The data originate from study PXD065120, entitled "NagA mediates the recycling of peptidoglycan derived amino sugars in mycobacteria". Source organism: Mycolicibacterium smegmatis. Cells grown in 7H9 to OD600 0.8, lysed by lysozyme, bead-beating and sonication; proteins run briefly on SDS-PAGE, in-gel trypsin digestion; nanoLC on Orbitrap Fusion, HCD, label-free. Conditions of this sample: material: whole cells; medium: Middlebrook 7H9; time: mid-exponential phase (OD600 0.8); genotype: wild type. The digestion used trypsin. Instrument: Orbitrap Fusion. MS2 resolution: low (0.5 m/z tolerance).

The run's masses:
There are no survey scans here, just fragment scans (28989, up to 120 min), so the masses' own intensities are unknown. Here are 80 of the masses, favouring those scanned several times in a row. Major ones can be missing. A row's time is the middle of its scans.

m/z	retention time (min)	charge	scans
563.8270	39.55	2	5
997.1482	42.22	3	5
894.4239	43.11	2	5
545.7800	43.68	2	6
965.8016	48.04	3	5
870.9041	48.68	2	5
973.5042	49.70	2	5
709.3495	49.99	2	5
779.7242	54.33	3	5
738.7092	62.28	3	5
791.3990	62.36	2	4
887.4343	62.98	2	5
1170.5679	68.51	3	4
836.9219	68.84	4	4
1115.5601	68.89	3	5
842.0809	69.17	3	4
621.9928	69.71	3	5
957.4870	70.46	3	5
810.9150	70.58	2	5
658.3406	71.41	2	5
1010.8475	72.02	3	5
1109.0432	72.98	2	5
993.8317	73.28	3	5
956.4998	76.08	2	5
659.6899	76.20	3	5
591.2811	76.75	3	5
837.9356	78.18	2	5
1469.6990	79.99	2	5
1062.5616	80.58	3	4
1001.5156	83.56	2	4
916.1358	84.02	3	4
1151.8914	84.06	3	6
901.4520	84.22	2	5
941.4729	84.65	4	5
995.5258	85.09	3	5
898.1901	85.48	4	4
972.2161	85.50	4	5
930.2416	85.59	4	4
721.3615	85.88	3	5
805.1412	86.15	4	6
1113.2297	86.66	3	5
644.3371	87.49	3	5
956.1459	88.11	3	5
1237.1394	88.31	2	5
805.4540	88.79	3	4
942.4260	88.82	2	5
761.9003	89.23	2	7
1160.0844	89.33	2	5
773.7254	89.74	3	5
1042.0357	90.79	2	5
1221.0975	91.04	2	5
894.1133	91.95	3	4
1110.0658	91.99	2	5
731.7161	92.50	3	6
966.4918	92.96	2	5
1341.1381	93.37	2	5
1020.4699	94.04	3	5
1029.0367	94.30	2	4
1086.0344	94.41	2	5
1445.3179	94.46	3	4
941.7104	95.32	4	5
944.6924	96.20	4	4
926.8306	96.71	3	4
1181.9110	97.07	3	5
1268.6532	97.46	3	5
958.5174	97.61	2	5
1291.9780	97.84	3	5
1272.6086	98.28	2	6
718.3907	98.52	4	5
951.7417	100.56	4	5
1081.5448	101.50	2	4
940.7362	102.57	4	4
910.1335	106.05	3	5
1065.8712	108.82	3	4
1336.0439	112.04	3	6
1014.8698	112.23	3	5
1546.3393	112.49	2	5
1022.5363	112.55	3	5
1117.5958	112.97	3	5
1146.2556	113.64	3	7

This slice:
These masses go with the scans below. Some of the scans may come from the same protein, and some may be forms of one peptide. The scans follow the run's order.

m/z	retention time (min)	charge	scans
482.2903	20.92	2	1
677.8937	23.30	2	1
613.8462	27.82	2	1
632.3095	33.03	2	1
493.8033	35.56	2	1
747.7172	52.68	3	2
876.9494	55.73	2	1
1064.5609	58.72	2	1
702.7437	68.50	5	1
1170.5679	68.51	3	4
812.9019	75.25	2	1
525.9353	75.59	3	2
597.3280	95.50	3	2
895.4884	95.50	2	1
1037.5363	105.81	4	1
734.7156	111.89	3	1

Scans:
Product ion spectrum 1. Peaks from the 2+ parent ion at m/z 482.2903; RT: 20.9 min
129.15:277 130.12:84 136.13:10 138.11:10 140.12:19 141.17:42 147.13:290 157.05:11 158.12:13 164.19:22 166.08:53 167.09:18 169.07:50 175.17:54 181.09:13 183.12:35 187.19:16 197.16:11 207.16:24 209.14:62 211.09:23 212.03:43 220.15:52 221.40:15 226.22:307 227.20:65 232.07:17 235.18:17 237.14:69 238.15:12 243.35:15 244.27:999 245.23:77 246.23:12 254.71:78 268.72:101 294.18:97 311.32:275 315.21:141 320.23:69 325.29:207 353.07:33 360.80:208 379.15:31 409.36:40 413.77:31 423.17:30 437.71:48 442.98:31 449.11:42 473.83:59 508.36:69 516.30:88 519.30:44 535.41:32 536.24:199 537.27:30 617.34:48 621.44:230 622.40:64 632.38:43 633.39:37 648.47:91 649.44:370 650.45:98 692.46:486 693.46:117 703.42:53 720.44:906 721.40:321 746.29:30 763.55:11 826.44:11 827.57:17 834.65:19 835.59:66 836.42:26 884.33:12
Assigned peaks:
147.13: y1+
244.27: y2+
315.21: y3+
413.77: y7++
294.18: b2+
423.17: b3+
536.24: b4+
268.72: b4++
649.44: b5+
325.29: b5++
720.44: b6+
360.80: b6++
129.15: y1-H2O+
226.22: y2-H2O+
519.30: b4-NH3+
632.38: b5-NH3+
703.42: b6-NH3+
621.44: a5+
692.46: a6+
537.27: b4+ M+1
650.45: b5+ M+1
721.40: b6+ M+1
Proposed peptide: HRELIAPK, probability 0.99
Protein: Putative aminotransferase MSMEG_6286/MSMEI_6121 (MSMEG_6286, A0R5R7)

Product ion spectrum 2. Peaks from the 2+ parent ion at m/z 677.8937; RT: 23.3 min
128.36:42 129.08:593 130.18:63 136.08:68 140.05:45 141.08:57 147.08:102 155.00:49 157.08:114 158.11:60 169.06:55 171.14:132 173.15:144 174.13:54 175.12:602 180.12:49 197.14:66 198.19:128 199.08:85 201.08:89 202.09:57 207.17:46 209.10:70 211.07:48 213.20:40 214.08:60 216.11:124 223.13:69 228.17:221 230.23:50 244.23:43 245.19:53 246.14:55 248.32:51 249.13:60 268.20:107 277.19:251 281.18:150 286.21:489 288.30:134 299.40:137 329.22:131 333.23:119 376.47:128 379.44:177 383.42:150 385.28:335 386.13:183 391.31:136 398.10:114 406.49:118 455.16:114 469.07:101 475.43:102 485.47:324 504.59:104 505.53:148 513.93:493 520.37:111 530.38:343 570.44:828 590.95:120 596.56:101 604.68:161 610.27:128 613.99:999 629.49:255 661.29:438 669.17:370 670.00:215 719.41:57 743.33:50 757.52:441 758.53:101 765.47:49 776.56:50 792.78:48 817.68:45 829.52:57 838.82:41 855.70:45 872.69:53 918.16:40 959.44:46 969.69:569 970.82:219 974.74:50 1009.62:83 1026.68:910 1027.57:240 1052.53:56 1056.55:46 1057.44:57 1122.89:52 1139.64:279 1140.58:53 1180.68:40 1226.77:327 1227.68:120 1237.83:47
Assigned peaks:
175.12: y1+
288.30: y2+
530.38: y4+
629.49: y5+
757.52: y6+
379.44: y6++
872.69: y7+
969.69: y8+
485.47: y8++
1026.68: y9+
513.93: y9++
1139.64: y10+
570.44: y10++
1226.77: y11+
613.99: y11++
216.11: b2+
329.22: b3+
1180.68: b11+
590.95: b11++
157.08: y1-H2O+
1009.62: y9-NH3+
198.19: b2-H2O+
669.17: precursor-H2O++
758.53: y6+ M+1
970.82: y8+ M+1
1027.57: y9+ M+1
1140.58: y10+ M+1
1227.68: y11+ M+1
Proposed peptide: KSIGPDKVNQLR, probability 0.99
Protein: Putative aminotransferase MSMEG_6286/MSMEI_6121 (MSMEG_6286, A0R5R7)

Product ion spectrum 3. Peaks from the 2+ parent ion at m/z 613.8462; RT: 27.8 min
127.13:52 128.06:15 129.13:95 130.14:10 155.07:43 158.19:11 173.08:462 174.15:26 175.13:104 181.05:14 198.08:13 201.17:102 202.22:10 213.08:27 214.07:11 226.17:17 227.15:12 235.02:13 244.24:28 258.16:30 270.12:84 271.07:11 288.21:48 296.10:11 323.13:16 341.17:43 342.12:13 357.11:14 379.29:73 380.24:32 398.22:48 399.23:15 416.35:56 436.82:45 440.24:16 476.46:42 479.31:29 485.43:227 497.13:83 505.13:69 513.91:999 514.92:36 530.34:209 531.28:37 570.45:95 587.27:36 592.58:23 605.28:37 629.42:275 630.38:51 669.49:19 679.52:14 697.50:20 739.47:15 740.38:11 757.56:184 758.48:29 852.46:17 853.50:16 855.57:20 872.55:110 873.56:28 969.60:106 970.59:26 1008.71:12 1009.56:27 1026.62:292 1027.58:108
Against scan 2, this peptide measures about 128.10 Da lighter. Recurring here: scan 2's y5+, y6+, y6++, y7+, y8+, y8++, y9+ and y9++. Shifted by that mass: scan 2's b3+ to 201.17 (b2+ here).
Assigned peaks:
175.13: y1+
288.21: y2+
416.35: y3+
530.34: y4+
629.42: y5+
757.56: y6+
379.29: y6++
872.55: y7+
436.82: y7++
969.60: y8+
485.43: y8++
1026.62: y9+
513.91: y9++
201.17: b2+
258.16: b3+
697.50: b7+
398.22: y3-H2O+
855.57: y7-NH3+
1009.56: y9-NH3+
173.08: a2+
570.45: y10++ or a6+
531.28: y4+ M+1
630.38: y5+ M+1
758.48: y6+ M+1
873.56: y7+ M+1
970.59: y8+ M+1
1027.58: y9+ M+1
Proposed peptide: SIGPDKVNQLR, probability 0.99
Protein: Putative aminotransferase MSMEG_6286/MSMEI_6121 (MSMEG_6286, A0R5R7)

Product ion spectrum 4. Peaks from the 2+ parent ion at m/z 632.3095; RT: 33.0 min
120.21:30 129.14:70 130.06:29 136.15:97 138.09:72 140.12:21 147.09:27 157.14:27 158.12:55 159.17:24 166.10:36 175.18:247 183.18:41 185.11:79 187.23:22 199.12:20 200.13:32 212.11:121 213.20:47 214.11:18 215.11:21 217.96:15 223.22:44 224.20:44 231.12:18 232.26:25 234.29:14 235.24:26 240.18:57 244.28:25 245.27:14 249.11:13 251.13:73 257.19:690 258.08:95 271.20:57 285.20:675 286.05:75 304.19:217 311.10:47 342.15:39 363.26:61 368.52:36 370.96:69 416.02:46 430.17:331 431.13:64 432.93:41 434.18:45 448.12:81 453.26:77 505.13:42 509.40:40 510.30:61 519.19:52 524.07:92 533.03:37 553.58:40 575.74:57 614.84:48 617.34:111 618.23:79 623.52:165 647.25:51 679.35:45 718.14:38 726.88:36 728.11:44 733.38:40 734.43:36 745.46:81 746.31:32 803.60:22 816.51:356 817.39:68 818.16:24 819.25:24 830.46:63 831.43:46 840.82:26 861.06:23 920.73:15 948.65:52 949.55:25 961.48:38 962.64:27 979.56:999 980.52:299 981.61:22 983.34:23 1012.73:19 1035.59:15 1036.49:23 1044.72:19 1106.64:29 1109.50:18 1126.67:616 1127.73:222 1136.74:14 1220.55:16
Assigned peaks:
175.18: y1+
304.19: y2+
617.34: y5+
745.46: y6+
816.51: y7+
979.56: y8+
1126.67: y9+
285.20: b2+
448.12: b3+
157.14: y1-H2O+
158.12: y1-NH3+
961.48: y8-H2O+
430.17: b3-H2O+
257.19: a2+
623.52: precursor-H2O++
120.21: F immonium
136.15: Y immonium
431.13: b3-H2O+ M+1
746.31: y6+ M+1
817.39: y7+ M+1
962.64: y8-H2O+ M+1
980.52: y8+ M+1
1127.73: y9+ M+1
Proposed peptide: HFYAQALEER, probability 0.99
Protein: Ferritin BfrB (bfrB, A0R647)

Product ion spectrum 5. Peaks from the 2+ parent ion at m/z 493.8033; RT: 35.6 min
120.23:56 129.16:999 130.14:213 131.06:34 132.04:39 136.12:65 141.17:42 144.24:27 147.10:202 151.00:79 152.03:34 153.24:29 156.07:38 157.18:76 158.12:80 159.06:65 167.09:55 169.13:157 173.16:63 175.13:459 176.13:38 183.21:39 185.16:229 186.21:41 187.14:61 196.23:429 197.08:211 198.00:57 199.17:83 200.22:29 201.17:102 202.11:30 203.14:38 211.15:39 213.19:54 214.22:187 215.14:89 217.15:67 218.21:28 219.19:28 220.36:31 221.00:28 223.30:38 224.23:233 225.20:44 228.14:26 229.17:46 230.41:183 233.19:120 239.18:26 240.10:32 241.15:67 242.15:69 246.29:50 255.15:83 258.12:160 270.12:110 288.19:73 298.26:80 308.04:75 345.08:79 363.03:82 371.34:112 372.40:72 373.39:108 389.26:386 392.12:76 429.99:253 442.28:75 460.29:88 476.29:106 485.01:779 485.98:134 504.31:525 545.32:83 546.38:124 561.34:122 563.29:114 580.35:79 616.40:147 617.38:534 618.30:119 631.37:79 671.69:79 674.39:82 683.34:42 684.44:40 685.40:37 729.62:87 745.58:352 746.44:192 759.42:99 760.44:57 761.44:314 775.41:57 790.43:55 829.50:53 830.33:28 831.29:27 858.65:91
Assigned peaks:
175.13: y1+
389.26: y3+
504.31: y4+
617.38: y5+
745.58: y6+
373.39: y6++
858.65: y7+
429.99: y7++
242.15: b2+
158.12: y1-NH3+
224.23: b2-H2O+
580.35: b5-H2O+
214.22: a2+
485.01: precursor-H2O++
618.30: y5+ M+1
746.44: y6+ M+1
Proposed peptide: QLKLDLTR, probability 0.99
Protein: Putative aminotransferase MSMEG_6286/MSMEI_6121 (MSMEG_6286, A0R5R7)

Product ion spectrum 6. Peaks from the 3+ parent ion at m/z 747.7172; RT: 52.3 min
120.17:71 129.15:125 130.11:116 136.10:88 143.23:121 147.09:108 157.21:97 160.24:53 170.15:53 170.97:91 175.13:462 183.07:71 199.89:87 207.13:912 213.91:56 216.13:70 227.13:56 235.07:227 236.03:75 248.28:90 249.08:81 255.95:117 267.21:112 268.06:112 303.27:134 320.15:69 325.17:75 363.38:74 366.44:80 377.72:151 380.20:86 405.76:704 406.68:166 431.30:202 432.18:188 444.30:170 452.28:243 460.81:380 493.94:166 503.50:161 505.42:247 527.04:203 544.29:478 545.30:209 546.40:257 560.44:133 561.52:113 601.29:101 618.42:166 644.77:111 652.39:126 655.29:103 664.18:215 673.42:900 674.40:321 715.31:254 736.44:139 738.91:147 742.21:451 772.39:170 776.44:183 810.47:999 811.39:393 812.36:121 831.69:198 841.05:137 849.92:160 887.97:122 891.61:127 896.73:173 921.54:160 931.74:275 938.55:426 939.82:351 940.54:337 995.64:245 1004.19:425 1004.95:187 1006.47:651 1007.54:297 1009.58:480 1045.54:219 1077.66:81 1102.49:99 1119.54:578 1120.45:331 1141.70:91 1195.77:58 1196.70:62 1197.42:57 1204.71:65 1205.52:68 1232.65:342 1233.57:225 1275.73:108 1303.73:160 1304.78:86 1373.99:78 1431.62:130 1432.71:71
Assigned peaks:
175.13: y1+
303.27: y2+
431.30: y3+
216.13: y3++
544.29: y4+
673.42: y5+
810.47: y6+
405.76: y6++
938.55: y7+
1009.58: y8+
505.42: y8++
618.42: y10++
896.73: y15++
939.82: y16++
1004.19: y17++
1077.66: y18++
235.07: b2+
363.38: b3+
776.44: b7+
1006.47: b9+
1119.54: b10+
1232.65: b11+
1303.73: b12+
652.39: b12++
1431.62: b13+
207.13: a2+
560.44: b10++ or y14+++
120.17: F immonium
674.40: y5+ M+1
1007.54: b9+ M+1
1120.45: b10+ M+1
1233.57: b11+ M+1
1304.78: b12+ M+1
1432.71: b13+ M+1
Proposed peptide: SFQSLGRDDLLAQHELQQR, probability 0.99
Protein: Putative aminotransferase MSMEG_6286/MSMEI_6121 (MSMEG_6286, A0R5R7)

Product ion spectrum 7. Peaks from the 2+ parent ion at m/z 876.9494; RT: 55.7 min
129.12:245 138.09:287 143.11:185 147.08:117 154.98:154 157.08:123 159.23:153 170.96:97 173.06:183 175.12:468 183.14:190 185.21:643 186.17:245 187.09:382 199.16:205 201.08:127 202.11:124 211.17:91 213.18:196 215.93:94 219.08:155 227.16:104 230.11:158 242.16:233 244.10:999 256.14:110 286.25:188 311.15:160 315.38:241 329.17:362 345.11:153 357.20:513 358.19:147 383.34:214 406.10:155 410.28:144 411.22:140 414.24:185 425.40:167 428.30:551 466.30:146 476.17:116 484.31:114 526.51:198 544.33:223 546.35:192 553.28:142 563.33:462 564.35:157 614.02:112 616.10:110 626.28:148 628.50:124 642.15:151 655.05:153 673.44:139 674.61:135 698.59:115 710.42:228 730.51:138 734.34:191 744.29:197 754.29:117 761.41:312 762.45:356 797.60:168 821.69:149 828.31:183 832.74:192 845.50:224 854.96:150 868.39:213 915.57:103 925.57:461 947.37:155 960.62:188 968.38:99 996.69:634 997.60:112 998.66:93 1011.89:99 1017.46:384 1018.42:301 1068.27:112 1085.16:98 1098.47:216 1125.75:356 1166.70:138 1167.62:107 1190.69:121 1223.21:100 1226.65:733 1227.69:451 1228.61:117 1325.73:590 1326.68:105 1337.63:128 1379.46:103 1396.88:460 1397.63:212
Assigned peaks:
147.08: y1+
466.30: y3+
563.33: y4+
710.42: y5+
925.57: y8+
996.69: y9+
1125.75: y10+
1226.65: y11+
614.02: y11++
1325.73: y12+
1396.88: y13+
187.09: b2+
244.10: b3+
357.20: b4+
428.30: b5+
628.50: b7+
1190.69: b13+
129.12: y1-H2O+
286.25: y2-NH3+
546.35: y4-NH3+
410.28: b5-H2O+
358.19: b4+ M+1
564.35: y4+ M+1
997.60: y9+ M+1
1227.69: y11+ M+1
1326.68: y12+ M+1
Proposed peptide: DAGIAVTEAGSAFPYRK, probability 0.99
Protein: Putative aminotransferase MSMEG_6286/MSMEI_6121 (MSMEG_6286, A0R5R7)

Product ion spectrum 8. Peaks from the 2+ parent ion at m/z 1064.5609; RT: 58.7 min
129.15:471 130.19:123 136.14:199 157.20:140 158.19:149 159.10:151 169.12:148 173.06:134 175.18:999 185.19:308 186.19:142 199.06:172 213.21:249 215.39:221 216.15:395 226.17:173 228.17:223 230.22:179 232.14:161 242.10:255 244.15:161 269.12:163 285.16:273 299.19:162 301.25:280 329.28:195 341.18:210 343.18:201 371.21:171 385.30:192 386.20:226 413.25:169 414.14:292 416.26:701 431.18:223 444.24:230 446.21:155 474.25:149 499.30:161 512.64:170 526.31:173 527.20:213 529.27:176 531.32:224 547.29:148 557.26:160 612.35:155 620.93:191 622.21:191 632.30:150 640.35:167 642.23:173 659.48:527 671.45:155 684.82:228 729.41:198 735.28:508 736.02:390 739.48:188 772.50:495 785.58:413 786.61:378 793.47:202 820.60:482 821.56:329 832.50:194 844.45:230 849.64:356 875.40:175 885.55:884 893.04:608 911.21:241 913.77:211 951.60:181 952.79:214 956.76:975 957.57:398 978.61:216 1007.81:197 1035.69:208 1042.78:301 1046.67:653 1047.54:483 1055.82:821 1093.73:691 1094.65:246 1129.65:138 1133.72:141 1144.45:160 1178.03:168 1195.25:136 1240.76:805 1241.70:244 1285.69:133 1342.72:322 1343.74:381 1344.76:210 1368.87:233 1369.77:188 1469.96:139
Assigned peaks:
175.18: y1+
416.26: y3+
531.32: y4+
659.48: y5+
772.50: y6+
885.55: y7+
956.76: y8+
1093.73: y9+
1240.76: y10+
620.93: y10++
1368.87: y11+
1469.96: y12+
849.64: y14++
913.77: y16++
216.15: b2+
431.18: b5+
1035.69: b10+
157.20: y1-H2O+
158.19: y1-NH3+
199.06: b2-NH3+
285.16: b3-H2O+
343.18: b4-NH3+
413.25: b5-H2O+
414.14: b5-NH3+
526.31: b6-H2O+
1055.82: precursor-H2O++
957.57: y8+ M+1
1094.65: y9+ M+1
1241.70: y10+ M+1
1369.77: y11+ M+1
Proposed peptide: TNSGALDTKFHALIQDQIR, probability 0.99
Protein: Ferritin BfrB (bfrB, A0R647)

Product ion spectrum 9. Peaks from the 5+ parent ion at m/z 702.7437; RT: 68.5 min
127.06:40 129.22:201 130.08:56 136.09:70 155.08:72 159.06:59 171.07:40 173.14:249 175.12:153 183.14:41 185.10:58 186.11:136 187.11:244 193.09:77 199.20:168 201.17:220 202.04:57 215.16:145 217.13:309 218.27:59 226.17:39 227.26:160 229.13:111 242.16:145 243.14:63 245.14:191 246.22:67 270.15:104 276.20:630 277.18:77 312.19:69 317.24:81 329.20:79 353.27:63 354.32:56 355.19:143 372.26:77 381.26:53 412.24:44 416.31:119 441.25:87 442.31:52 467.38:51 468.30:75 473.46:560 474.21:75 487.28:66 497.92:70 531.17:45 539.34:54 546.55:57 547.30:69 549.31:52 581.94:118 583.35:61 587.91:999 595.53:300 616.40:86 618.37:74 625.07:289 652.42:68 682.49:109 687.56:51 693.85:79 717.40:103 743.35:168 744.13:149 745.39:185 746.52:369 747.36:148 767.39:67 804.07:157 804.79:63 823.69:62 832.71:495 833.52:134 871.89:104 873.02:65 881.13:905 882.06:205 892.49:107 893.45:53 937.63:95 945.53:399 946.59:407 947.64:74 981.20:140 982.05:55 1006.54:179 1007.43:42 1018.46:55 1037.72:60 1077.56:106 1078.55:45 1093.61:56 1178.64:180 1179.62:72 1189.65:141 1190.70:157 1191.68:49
Assigned peaks:
175.12: y1+
276.20: y2+
549.31: y5+
743.35: y7+
682.49: y12++
746.52: y14++
804.07: y15++
832.71: y16++
881.13: y17++
587.91: y17+++
937.63: y18++
981.20: y19++
186.11: b2+
467.38: b5+
474.21: y4-H2O+
871.89: y17-H2O++
353.27: b4-NH3+
625.07: y11++ or b12-H2O++
136.09: Y immonium
Proposed peptide: GKPSPEQLDLSNGLLSLPGDGADAYRDGHGTDTR, probability 0.99
Protein: Putative aminotransferase MSMEG_6286/MSMEI_6121 (MSMEG_6286, A0R5R7)

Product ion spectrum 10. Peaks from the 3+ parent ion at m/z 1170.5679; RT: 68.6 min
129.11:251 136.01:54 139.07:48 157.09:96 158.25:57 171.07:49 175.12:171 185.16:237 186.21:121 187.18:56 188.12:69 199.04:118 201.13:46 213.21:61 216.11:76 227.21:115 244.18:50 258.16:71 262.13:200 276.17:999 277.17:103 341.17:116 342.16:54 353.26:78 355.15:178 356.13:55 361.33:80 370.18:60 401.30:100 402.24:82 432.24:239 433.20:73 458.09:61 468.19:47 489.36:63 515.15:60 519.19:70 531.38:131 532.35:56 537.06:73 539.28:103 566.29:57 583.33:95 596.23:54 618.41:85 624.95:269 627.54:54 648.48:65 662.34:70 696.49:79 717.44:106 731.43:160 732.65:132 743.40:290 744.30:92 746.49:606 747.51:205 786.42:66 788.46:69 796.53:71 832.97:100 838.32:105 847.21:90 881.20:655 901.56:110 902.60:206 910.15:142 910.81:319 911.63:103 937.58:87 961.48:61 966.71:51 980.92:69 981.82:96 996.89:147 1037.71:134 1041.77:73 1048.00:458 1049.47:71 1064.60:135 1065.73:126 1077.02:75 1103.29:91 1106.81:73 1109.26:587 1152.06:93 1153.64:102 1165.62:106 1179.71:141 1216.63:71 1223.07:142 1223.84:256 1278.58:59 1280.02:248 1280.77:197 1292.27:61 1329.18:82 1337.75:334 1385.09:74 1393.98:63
Same neutral mass as scan 9, at another charge and at about the same time. Shared peaks include that scan's y1+, y2+, y7+, y14++, y17++, y18++ and y19++.
Assigned peaks:
175.12: y1+
276.17: y2+
743.40: y7+
746.49: y14++
881.20: y17++
937.58: y18++
980.92: y19++
1037.71: y20++
1179.71: y23++
1223.07: y24++
1280.02: y25++
1393.98: y27++
1048.00: y30+++
1109.26: y32+++
370.18: b4+
596.23: b6+
662.34: b13++
157.09: y1-H2O+
258.16: y2-H2O+
353.26: b4-NH3+
624.95: y11++ or b12-H2O++
136.01: Y immonium
744.30: y7+ M+1
Proposed peptide: GKPSPEQLDLSNGLLSLPGDGADAYRDGHGTDTR, probability 0.99
Protein: Putative aminotransferase MSMEG_6286/MSMEI_6121 (MSMEG_6286, A0R5R7)

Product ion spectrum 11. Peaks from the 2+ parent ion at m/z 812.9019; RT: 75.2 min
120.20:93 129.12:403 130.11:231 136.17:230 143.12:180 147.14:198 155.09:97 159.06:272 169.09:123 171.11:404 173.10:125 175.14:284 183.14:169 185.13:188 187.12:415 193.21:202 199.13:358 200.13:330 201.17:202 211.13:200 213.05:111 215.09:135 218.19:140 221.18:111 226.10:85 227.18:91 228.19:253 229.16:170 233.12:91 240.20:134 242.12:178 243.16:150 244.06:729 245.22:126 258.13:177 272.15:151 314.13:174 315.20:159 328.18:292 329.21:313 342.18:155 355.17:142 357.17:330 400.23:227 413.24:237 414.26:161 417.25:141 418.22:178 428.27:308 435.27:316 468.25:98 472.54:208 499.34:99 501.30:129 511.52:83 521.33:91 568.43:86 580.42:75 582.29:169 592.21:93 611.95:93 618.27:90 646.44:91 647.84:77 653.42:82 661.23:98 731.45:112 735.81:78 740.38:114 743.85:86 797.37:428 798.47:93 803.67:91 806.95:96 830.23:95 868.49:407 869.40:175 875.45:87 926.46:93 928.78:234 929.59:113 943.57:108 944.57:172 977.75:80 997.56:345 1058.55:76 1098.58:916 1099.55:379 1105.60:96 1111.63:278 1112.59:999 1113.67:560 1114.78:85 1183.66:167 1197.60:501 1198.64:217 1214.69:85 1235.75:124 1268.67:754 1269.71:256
Against scan 7, the neutral mass is about 128.10 Da lighter. Recurring here: scan 7's b2+, b3+, b4+ and b5+. Shifted by that mass: that scan's y4+ to 435.27 (y3+ here), y5+ to 582.29 (y4+ here), y8+ to 797.37 (y7+ here), y9+ to 868.49 (y8+ here), y10+ to 997.56 (y9+ here).
Assigned peaks:
175.14: y1+
435.27: y3+
582.29: y4+
653.42: y5+
740.38: y6+
797.37: y7+
868.49: y8+
997.56: y9+
1098.58: y10+
1197.60: y11+
1268.67: y12+
187.12: b2+
244.06: b3+
357.17: b4+
428.27: b5+
417.25: y3-H2O+
418.22: y3-NH3+
169.09: b2-H2O+
226.10: b3-H2O+
159.06: a2+
329.21: a4+
400.23: a5+
499.34: a6+ or y9++
120.20: F immonium
136.17: Y immonium
798.47: y7+ M+1
869.40: y8+ M+1
1099.55: y10+ M+1
1198.64: y11+ M+1
1269.71: y12+ M+1
Proposed peptide: DAGIAVTEAGSAFPYR, probability 0.99
Protein: Putative aminotransferase MSMEG_6286/MSMEI_6121 (MSMEG_6286, A0R5R7)

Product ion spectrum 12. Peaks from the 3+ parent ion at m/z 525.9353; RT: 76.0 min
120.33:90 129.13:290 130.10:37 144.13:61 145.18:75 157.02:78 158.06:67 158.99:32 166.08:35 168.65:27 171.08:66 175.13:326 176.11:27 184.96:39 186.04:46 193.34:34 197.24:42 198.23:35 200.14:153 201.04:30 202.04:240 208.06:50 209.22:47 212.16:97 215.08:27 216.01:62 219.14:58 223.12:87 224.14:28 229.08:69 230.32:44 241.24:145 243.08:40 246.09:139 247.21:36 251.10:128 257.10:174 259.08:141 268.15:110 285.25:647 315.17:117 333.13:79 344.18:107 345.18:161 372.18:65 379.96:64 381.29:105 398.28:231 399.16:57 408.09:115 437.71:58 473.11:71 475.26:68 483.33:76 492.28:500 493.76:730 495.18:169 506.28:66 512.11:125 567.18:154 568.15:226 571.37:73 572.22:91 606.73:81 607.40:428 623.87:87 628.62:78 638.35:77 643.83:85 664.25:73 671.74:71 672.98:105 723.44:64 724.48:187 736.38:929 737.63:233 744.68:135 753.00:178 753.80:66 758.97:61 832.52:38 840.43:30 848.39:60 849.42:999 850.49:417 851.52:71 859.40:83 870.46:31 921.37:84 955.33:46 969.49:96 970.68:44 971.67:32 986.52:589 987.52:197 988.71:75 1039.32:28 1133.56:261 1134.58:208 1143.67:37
Assigned peaks:
175.13: y1+
246.09: y2+
345.18: y3+
492.28: y4+
607.40: y5+
736.38: y6+
849.42: y7+
986.52: y8+
493.76: y8++
1133.56: y9+
567.18: y9++
623.87: y10++
724.48: y12++
753.00: y13++
129.13: b2+
840.43: b8+
969.49: b9+
475.26: y4-NH3+
572.22: b6-H2O+
850.49: y7+ M+1
970.68: b9+ M+1
987.52: y8+ M+1
1134.58: y9+ M+1
Proposed peptide: AGSNLFHIEDFVAR, probability 0.99
Protein: Ferritin BfrB (bfrB, A0R647)

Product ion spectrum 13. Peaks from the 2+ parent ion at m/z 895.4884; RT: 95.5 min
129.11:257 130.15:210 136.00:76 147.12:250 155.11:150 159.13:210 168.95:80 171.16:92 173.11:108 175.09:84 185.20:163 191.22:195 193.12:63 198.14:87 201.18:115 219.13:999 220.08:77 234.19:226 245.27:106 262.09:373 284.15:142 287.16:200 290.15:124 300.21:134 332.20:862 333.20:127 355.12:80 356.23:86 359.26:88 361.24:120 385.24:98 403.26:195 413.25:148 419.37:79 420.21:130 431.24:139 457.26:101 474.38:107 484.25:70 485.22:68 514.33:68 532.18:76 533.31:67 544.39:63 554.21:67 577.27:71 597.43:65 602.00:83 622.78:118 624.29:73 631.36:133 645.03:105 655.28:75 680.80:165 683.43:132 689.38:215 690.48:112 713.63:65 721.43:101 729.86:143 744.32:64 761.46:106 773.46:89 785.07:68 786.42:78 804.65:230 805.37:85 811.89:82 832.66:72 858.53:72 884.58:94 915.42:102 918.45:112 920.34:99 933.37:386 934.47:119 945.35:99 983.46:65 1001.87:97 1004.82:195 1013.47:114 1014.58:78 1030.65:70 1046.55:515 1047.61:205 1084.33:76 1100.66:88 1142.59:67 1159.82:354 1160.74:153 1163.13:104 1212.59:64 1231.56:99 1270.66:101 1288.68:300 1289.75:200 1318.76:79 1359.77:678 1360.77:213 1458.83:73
Assigned peaks:
147.12: y1+
234.19: y2+
420.21: y4+
533.31: y5+
689.38: y6+
933.37: y8+
1046.55: y9+
1159.82: y10+
1288.68: y11+
645.03: y11++
1359.77: y12+
1458.83: y13+
729.86: y13++
219.13: b2+
332.20: b3+
431.24: b4+
631.36: b6+
744.32: b7+
129.11: y1-H2O+
915.42: y8-H2O+
1142.59: y10-NH3+
1270.66: y11-H2O+
201.18: b2-H2O+
413.25: b4-H2O+
484.25: b5-H2O+
191.22: a2+
403.26: a4+
474.38: a5+
690.48: y6+ M+1
934.47: y8+ M+1
1047.61: y9+ M+1
1160.74: y10+ M+1
1289.75: y11+ M+1
1360.77: y12+ M+1
Proposed peptide: FALVAEILEDRLGESK, probability 0.99
Protein: Putative aminotransferase MSMEG_6286/MSMEI_6121 (MSMEG_6286, A0R5R7)

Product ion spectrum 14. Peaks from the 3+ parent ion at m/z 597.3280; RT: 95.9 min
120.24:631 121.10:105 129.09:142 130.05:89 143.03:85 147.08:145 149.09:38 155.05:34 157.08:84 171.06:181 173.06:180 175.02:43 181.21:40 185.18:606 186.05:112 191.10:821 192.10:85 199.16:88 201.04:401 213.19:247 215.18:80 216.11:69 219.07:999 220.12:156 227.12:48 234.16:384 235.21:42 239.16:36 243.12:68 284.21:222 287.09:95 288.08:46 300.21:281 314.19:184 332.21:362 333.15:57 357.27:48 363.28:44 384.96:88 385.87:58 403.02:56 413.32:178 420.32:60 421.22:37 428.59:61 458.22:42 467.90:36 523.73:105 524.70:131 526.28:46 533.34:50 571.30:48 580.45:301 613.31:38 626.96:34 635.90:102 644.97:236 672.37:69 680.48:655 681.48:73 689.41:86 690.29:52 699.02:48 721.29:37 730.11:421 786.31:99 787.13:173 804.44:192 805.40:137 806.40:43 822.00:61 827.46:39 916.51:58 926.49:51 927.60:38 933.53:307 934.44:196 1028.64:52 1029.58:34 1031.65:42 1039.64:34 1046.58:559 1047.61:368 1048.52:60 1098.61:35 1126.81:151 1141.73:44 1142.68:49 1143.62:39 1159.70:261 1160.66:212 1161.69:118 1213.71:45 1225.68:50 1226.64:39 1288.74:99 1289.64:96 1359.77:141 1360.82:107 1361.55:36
Same neutral mass as scan 13, in a different charge state and at about the same time. Recurring here: that scan's y6+, y8+, y9+, y10+, y11+, y11++, y12+ and y13++.
Assigned peaks:
147.08: y1+
234.16: y2+
363.28: y3+
533.34: y5+
689.41: y6+
804.44: y7+
933.53: y8+
1046.58: y9+
523.73: y9++
1159.70: y10+
580.45: y10++
1288.74: y11+
644.97: y11++
1359.77: y12+
680.48: y12++
730.11: y13++
524.70: y14+++
822.00: y15++
219.07: b2+
332.21: b3+
129.09: y1-H2O+
672.37: y6-NH3+
635.90: y11-H2O++
201.04: b2-H2O+
314.19: b3-H2O+
413.32: b4-H2O+
613.31: b6-H2O+
191.10: a2+
120.24: F immonium
934.44: y8+ M+1
1047.61: y9+ M+1
1160.66: y10+ M+1
1289.64: y11+ M+1
1360.82: y12+ M+1
Proposed peptide: FALVAEILEDRLGESK, probability 0.99
Protein: Putative aminotransferase MSMEG_6286/MSMEI_6121 (MSMEG_6286, A0R5R7)

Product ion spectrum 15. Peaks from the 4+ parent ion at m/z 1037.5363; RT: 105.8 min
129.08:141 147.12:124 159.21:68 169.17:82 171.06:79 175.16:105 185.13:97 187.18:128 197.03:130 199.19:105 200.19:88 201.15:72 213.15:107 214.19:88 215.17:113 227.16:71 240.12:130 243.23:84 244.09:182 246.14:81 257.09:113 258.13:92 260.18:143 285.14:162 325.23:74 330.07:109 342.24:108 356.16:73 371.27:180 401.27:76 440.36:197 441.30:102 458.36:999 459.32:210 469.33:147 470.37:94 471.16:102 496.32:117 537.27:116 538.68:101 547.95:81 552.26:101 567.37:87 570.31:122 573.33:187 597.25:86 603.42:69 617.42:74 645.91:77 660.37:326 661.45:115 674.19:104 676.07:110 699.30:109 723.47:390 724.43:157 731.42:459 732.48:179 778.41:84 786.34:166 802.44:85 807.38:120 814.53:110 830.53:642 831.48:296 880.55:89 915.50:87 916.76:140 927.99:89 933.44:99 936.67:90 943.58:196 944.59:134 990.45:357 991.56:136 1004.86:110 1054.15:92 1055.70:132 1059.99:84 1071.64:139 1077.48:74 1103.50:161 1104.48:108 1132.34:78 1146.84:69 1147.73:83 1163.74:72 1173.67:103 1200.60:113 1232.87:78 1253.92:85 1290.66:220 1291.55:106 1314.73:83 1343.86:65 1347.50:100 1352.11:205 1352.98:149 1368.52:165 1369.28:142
Assigned peaks:
147.12: y1+
260.18: y2+
458.36: y4+
573.33: y5+
660.37: y6+
731.42: y7+
830.53: y8+
943.58: y9+
1071.64: y10+
1200.60: y11+
1253.92: y23++
285.14: b2+
356.16: b3+
469.33: b4+
570.31: b5+
699.30: b6+
786.34: b7+
933.44: b8+
990.45: b9+
1103.50: b10+
723.47: b13++
1368.52: b25++
129.08: y1-H2O+
552.26: b5-H2O+ or b10++
459.32: y4+ M+1
661.45: y6+ M+1
732.48: y7+ M+1
831.48: y8+ M+1
944.59: y9+ M+1
991.56: b9+ M+1
1104.48: b10+ M+1
Proposed peptide: HFAITESFGIENVPVPIREDGPDVDVIEQLVASDPTIK, probability 0.99
Protein: Putative aminotransferase MSMEG_6286/MSMEI_6121 (MSMEG_6286, A0R5R7)

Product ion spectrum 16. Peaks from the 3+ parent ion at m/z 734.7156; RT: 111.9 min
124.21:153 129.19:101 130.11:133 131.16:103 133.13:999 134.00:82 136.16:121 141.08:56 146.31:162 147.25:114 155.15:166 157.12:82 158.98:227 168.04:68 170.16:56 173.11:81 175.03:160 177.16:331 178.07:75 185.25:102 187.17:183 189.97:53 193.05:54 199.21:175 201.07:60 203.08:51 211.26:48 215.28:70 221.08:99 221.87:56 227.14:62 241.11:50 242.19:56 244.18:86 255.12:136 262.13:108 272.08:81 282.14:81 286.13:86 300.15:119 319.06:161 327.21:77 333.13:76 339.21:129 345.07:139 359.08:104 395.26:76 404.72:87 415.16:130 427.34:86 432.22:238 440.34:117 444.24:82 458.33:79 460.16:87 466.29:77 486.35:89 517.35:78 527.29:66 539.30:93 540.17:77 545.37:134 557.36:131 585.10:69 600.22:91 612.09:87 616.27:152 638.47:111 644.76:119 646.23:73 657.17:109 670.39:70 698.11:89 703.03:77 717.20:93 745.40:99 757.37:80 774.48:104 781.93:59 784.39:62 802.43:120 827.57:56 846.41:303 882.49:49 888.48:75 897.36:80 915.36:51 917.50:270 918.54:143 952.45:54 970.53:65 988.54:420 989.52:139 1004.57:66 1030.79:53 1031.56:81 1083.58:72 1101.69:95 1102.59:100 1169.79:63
Assigned peaks:
262.13: y2+
319.06: y3+
432.22: y4+
545.37: y5+
616.27: y6+
745.40: y7+
846.41: y8+
917.50: y9+
988.54: y10+
1101.69: y11+
187.17: b2+
300.15: b3+
415.16: b4+
757.37: b8+
130.11: y1-NH3+
244.18: y2-H2O+
527.29: y5-H2O+
282.14: b3-H2O+
158.98: a2+
272.08: a3+
444.24: a5+
918.54: y9+ M+1
989.52: y10+ M+1
Proposed peptide: DAIDGLATC[Carbamidomethyl]ALLAATEALLGDK, probability 0.99
Protein: Putative aminotransferase MSMEG_6286/MSMEI_6121 (MSMEG_6286, A0R5R7)

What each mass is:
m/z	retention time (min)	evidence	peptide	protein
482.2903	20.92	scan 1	HRELIAPK	MSMEG_6286
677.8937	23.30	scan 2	KSIGPDKVNQLR	MSMEG_6286
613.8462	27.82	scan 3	SIGPDKVNQLR	MSMEG_6286
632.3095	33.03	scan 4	HFYAQALEER	bfrB
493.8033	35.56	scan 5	QLKLDLTR	MSMEG_6286
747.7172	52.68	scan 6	SFQSLGRDDLLAQHELQQR	MSMEG_6286
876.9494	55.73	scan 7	DAGIAVTEAGSAFPYRK	MSMEG_6286
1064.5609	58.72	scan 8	TNSGALDTKFHALIQDQIR	bfrB
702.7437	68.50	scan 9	GKPSPEQLDLSNGLLSLPGDGADAYRDGHGTDTR	MSMEG_6286
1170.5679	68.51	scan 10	GKPSPEQLDLSNGLLSLPGDGADAYRDGHGTDTR	MSMEG_6286
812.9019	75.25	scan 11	DAGIAVTEAGSAFPYR	MSMEG_6286
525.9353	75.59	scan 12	AGSNLFHIEDFVAR	bfrB
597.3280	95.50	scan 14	FALVAEILEDRLGESK	MSMEG_6286
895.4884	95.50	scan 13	FALVAEILEDRLGESK	MSMEG_6286
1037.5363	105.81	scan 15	HFAITESFGIENVPVPIREDGPDVDVIEQLVASDPTIK	MSMEG_6286
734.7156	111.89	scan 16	DAIDGLATC[Carbamidomethyl]ALLAATEALLGDK	MSMEG_6286

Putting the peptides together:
- Scans 1, 2, 3, 5, 6, 7, 9, 10, 11, 13, 14, 15 and 16: 11 peptides of Putative aminotransferase MSMEG_6286/MSMEI_6121 (MSMEG_6286, A0R5R7). These scans cover residues 2-20, 29-70, 144-181, 287-298, 316-339, 370-386 and 407-428 of its 428 residues.
- Scans 4, 8 and 12: 3 peptides of Ferritin BfrB (bfrB, A0R647). These scans cover residues 2-20, 47-56 and 149-162 of its 181 residues.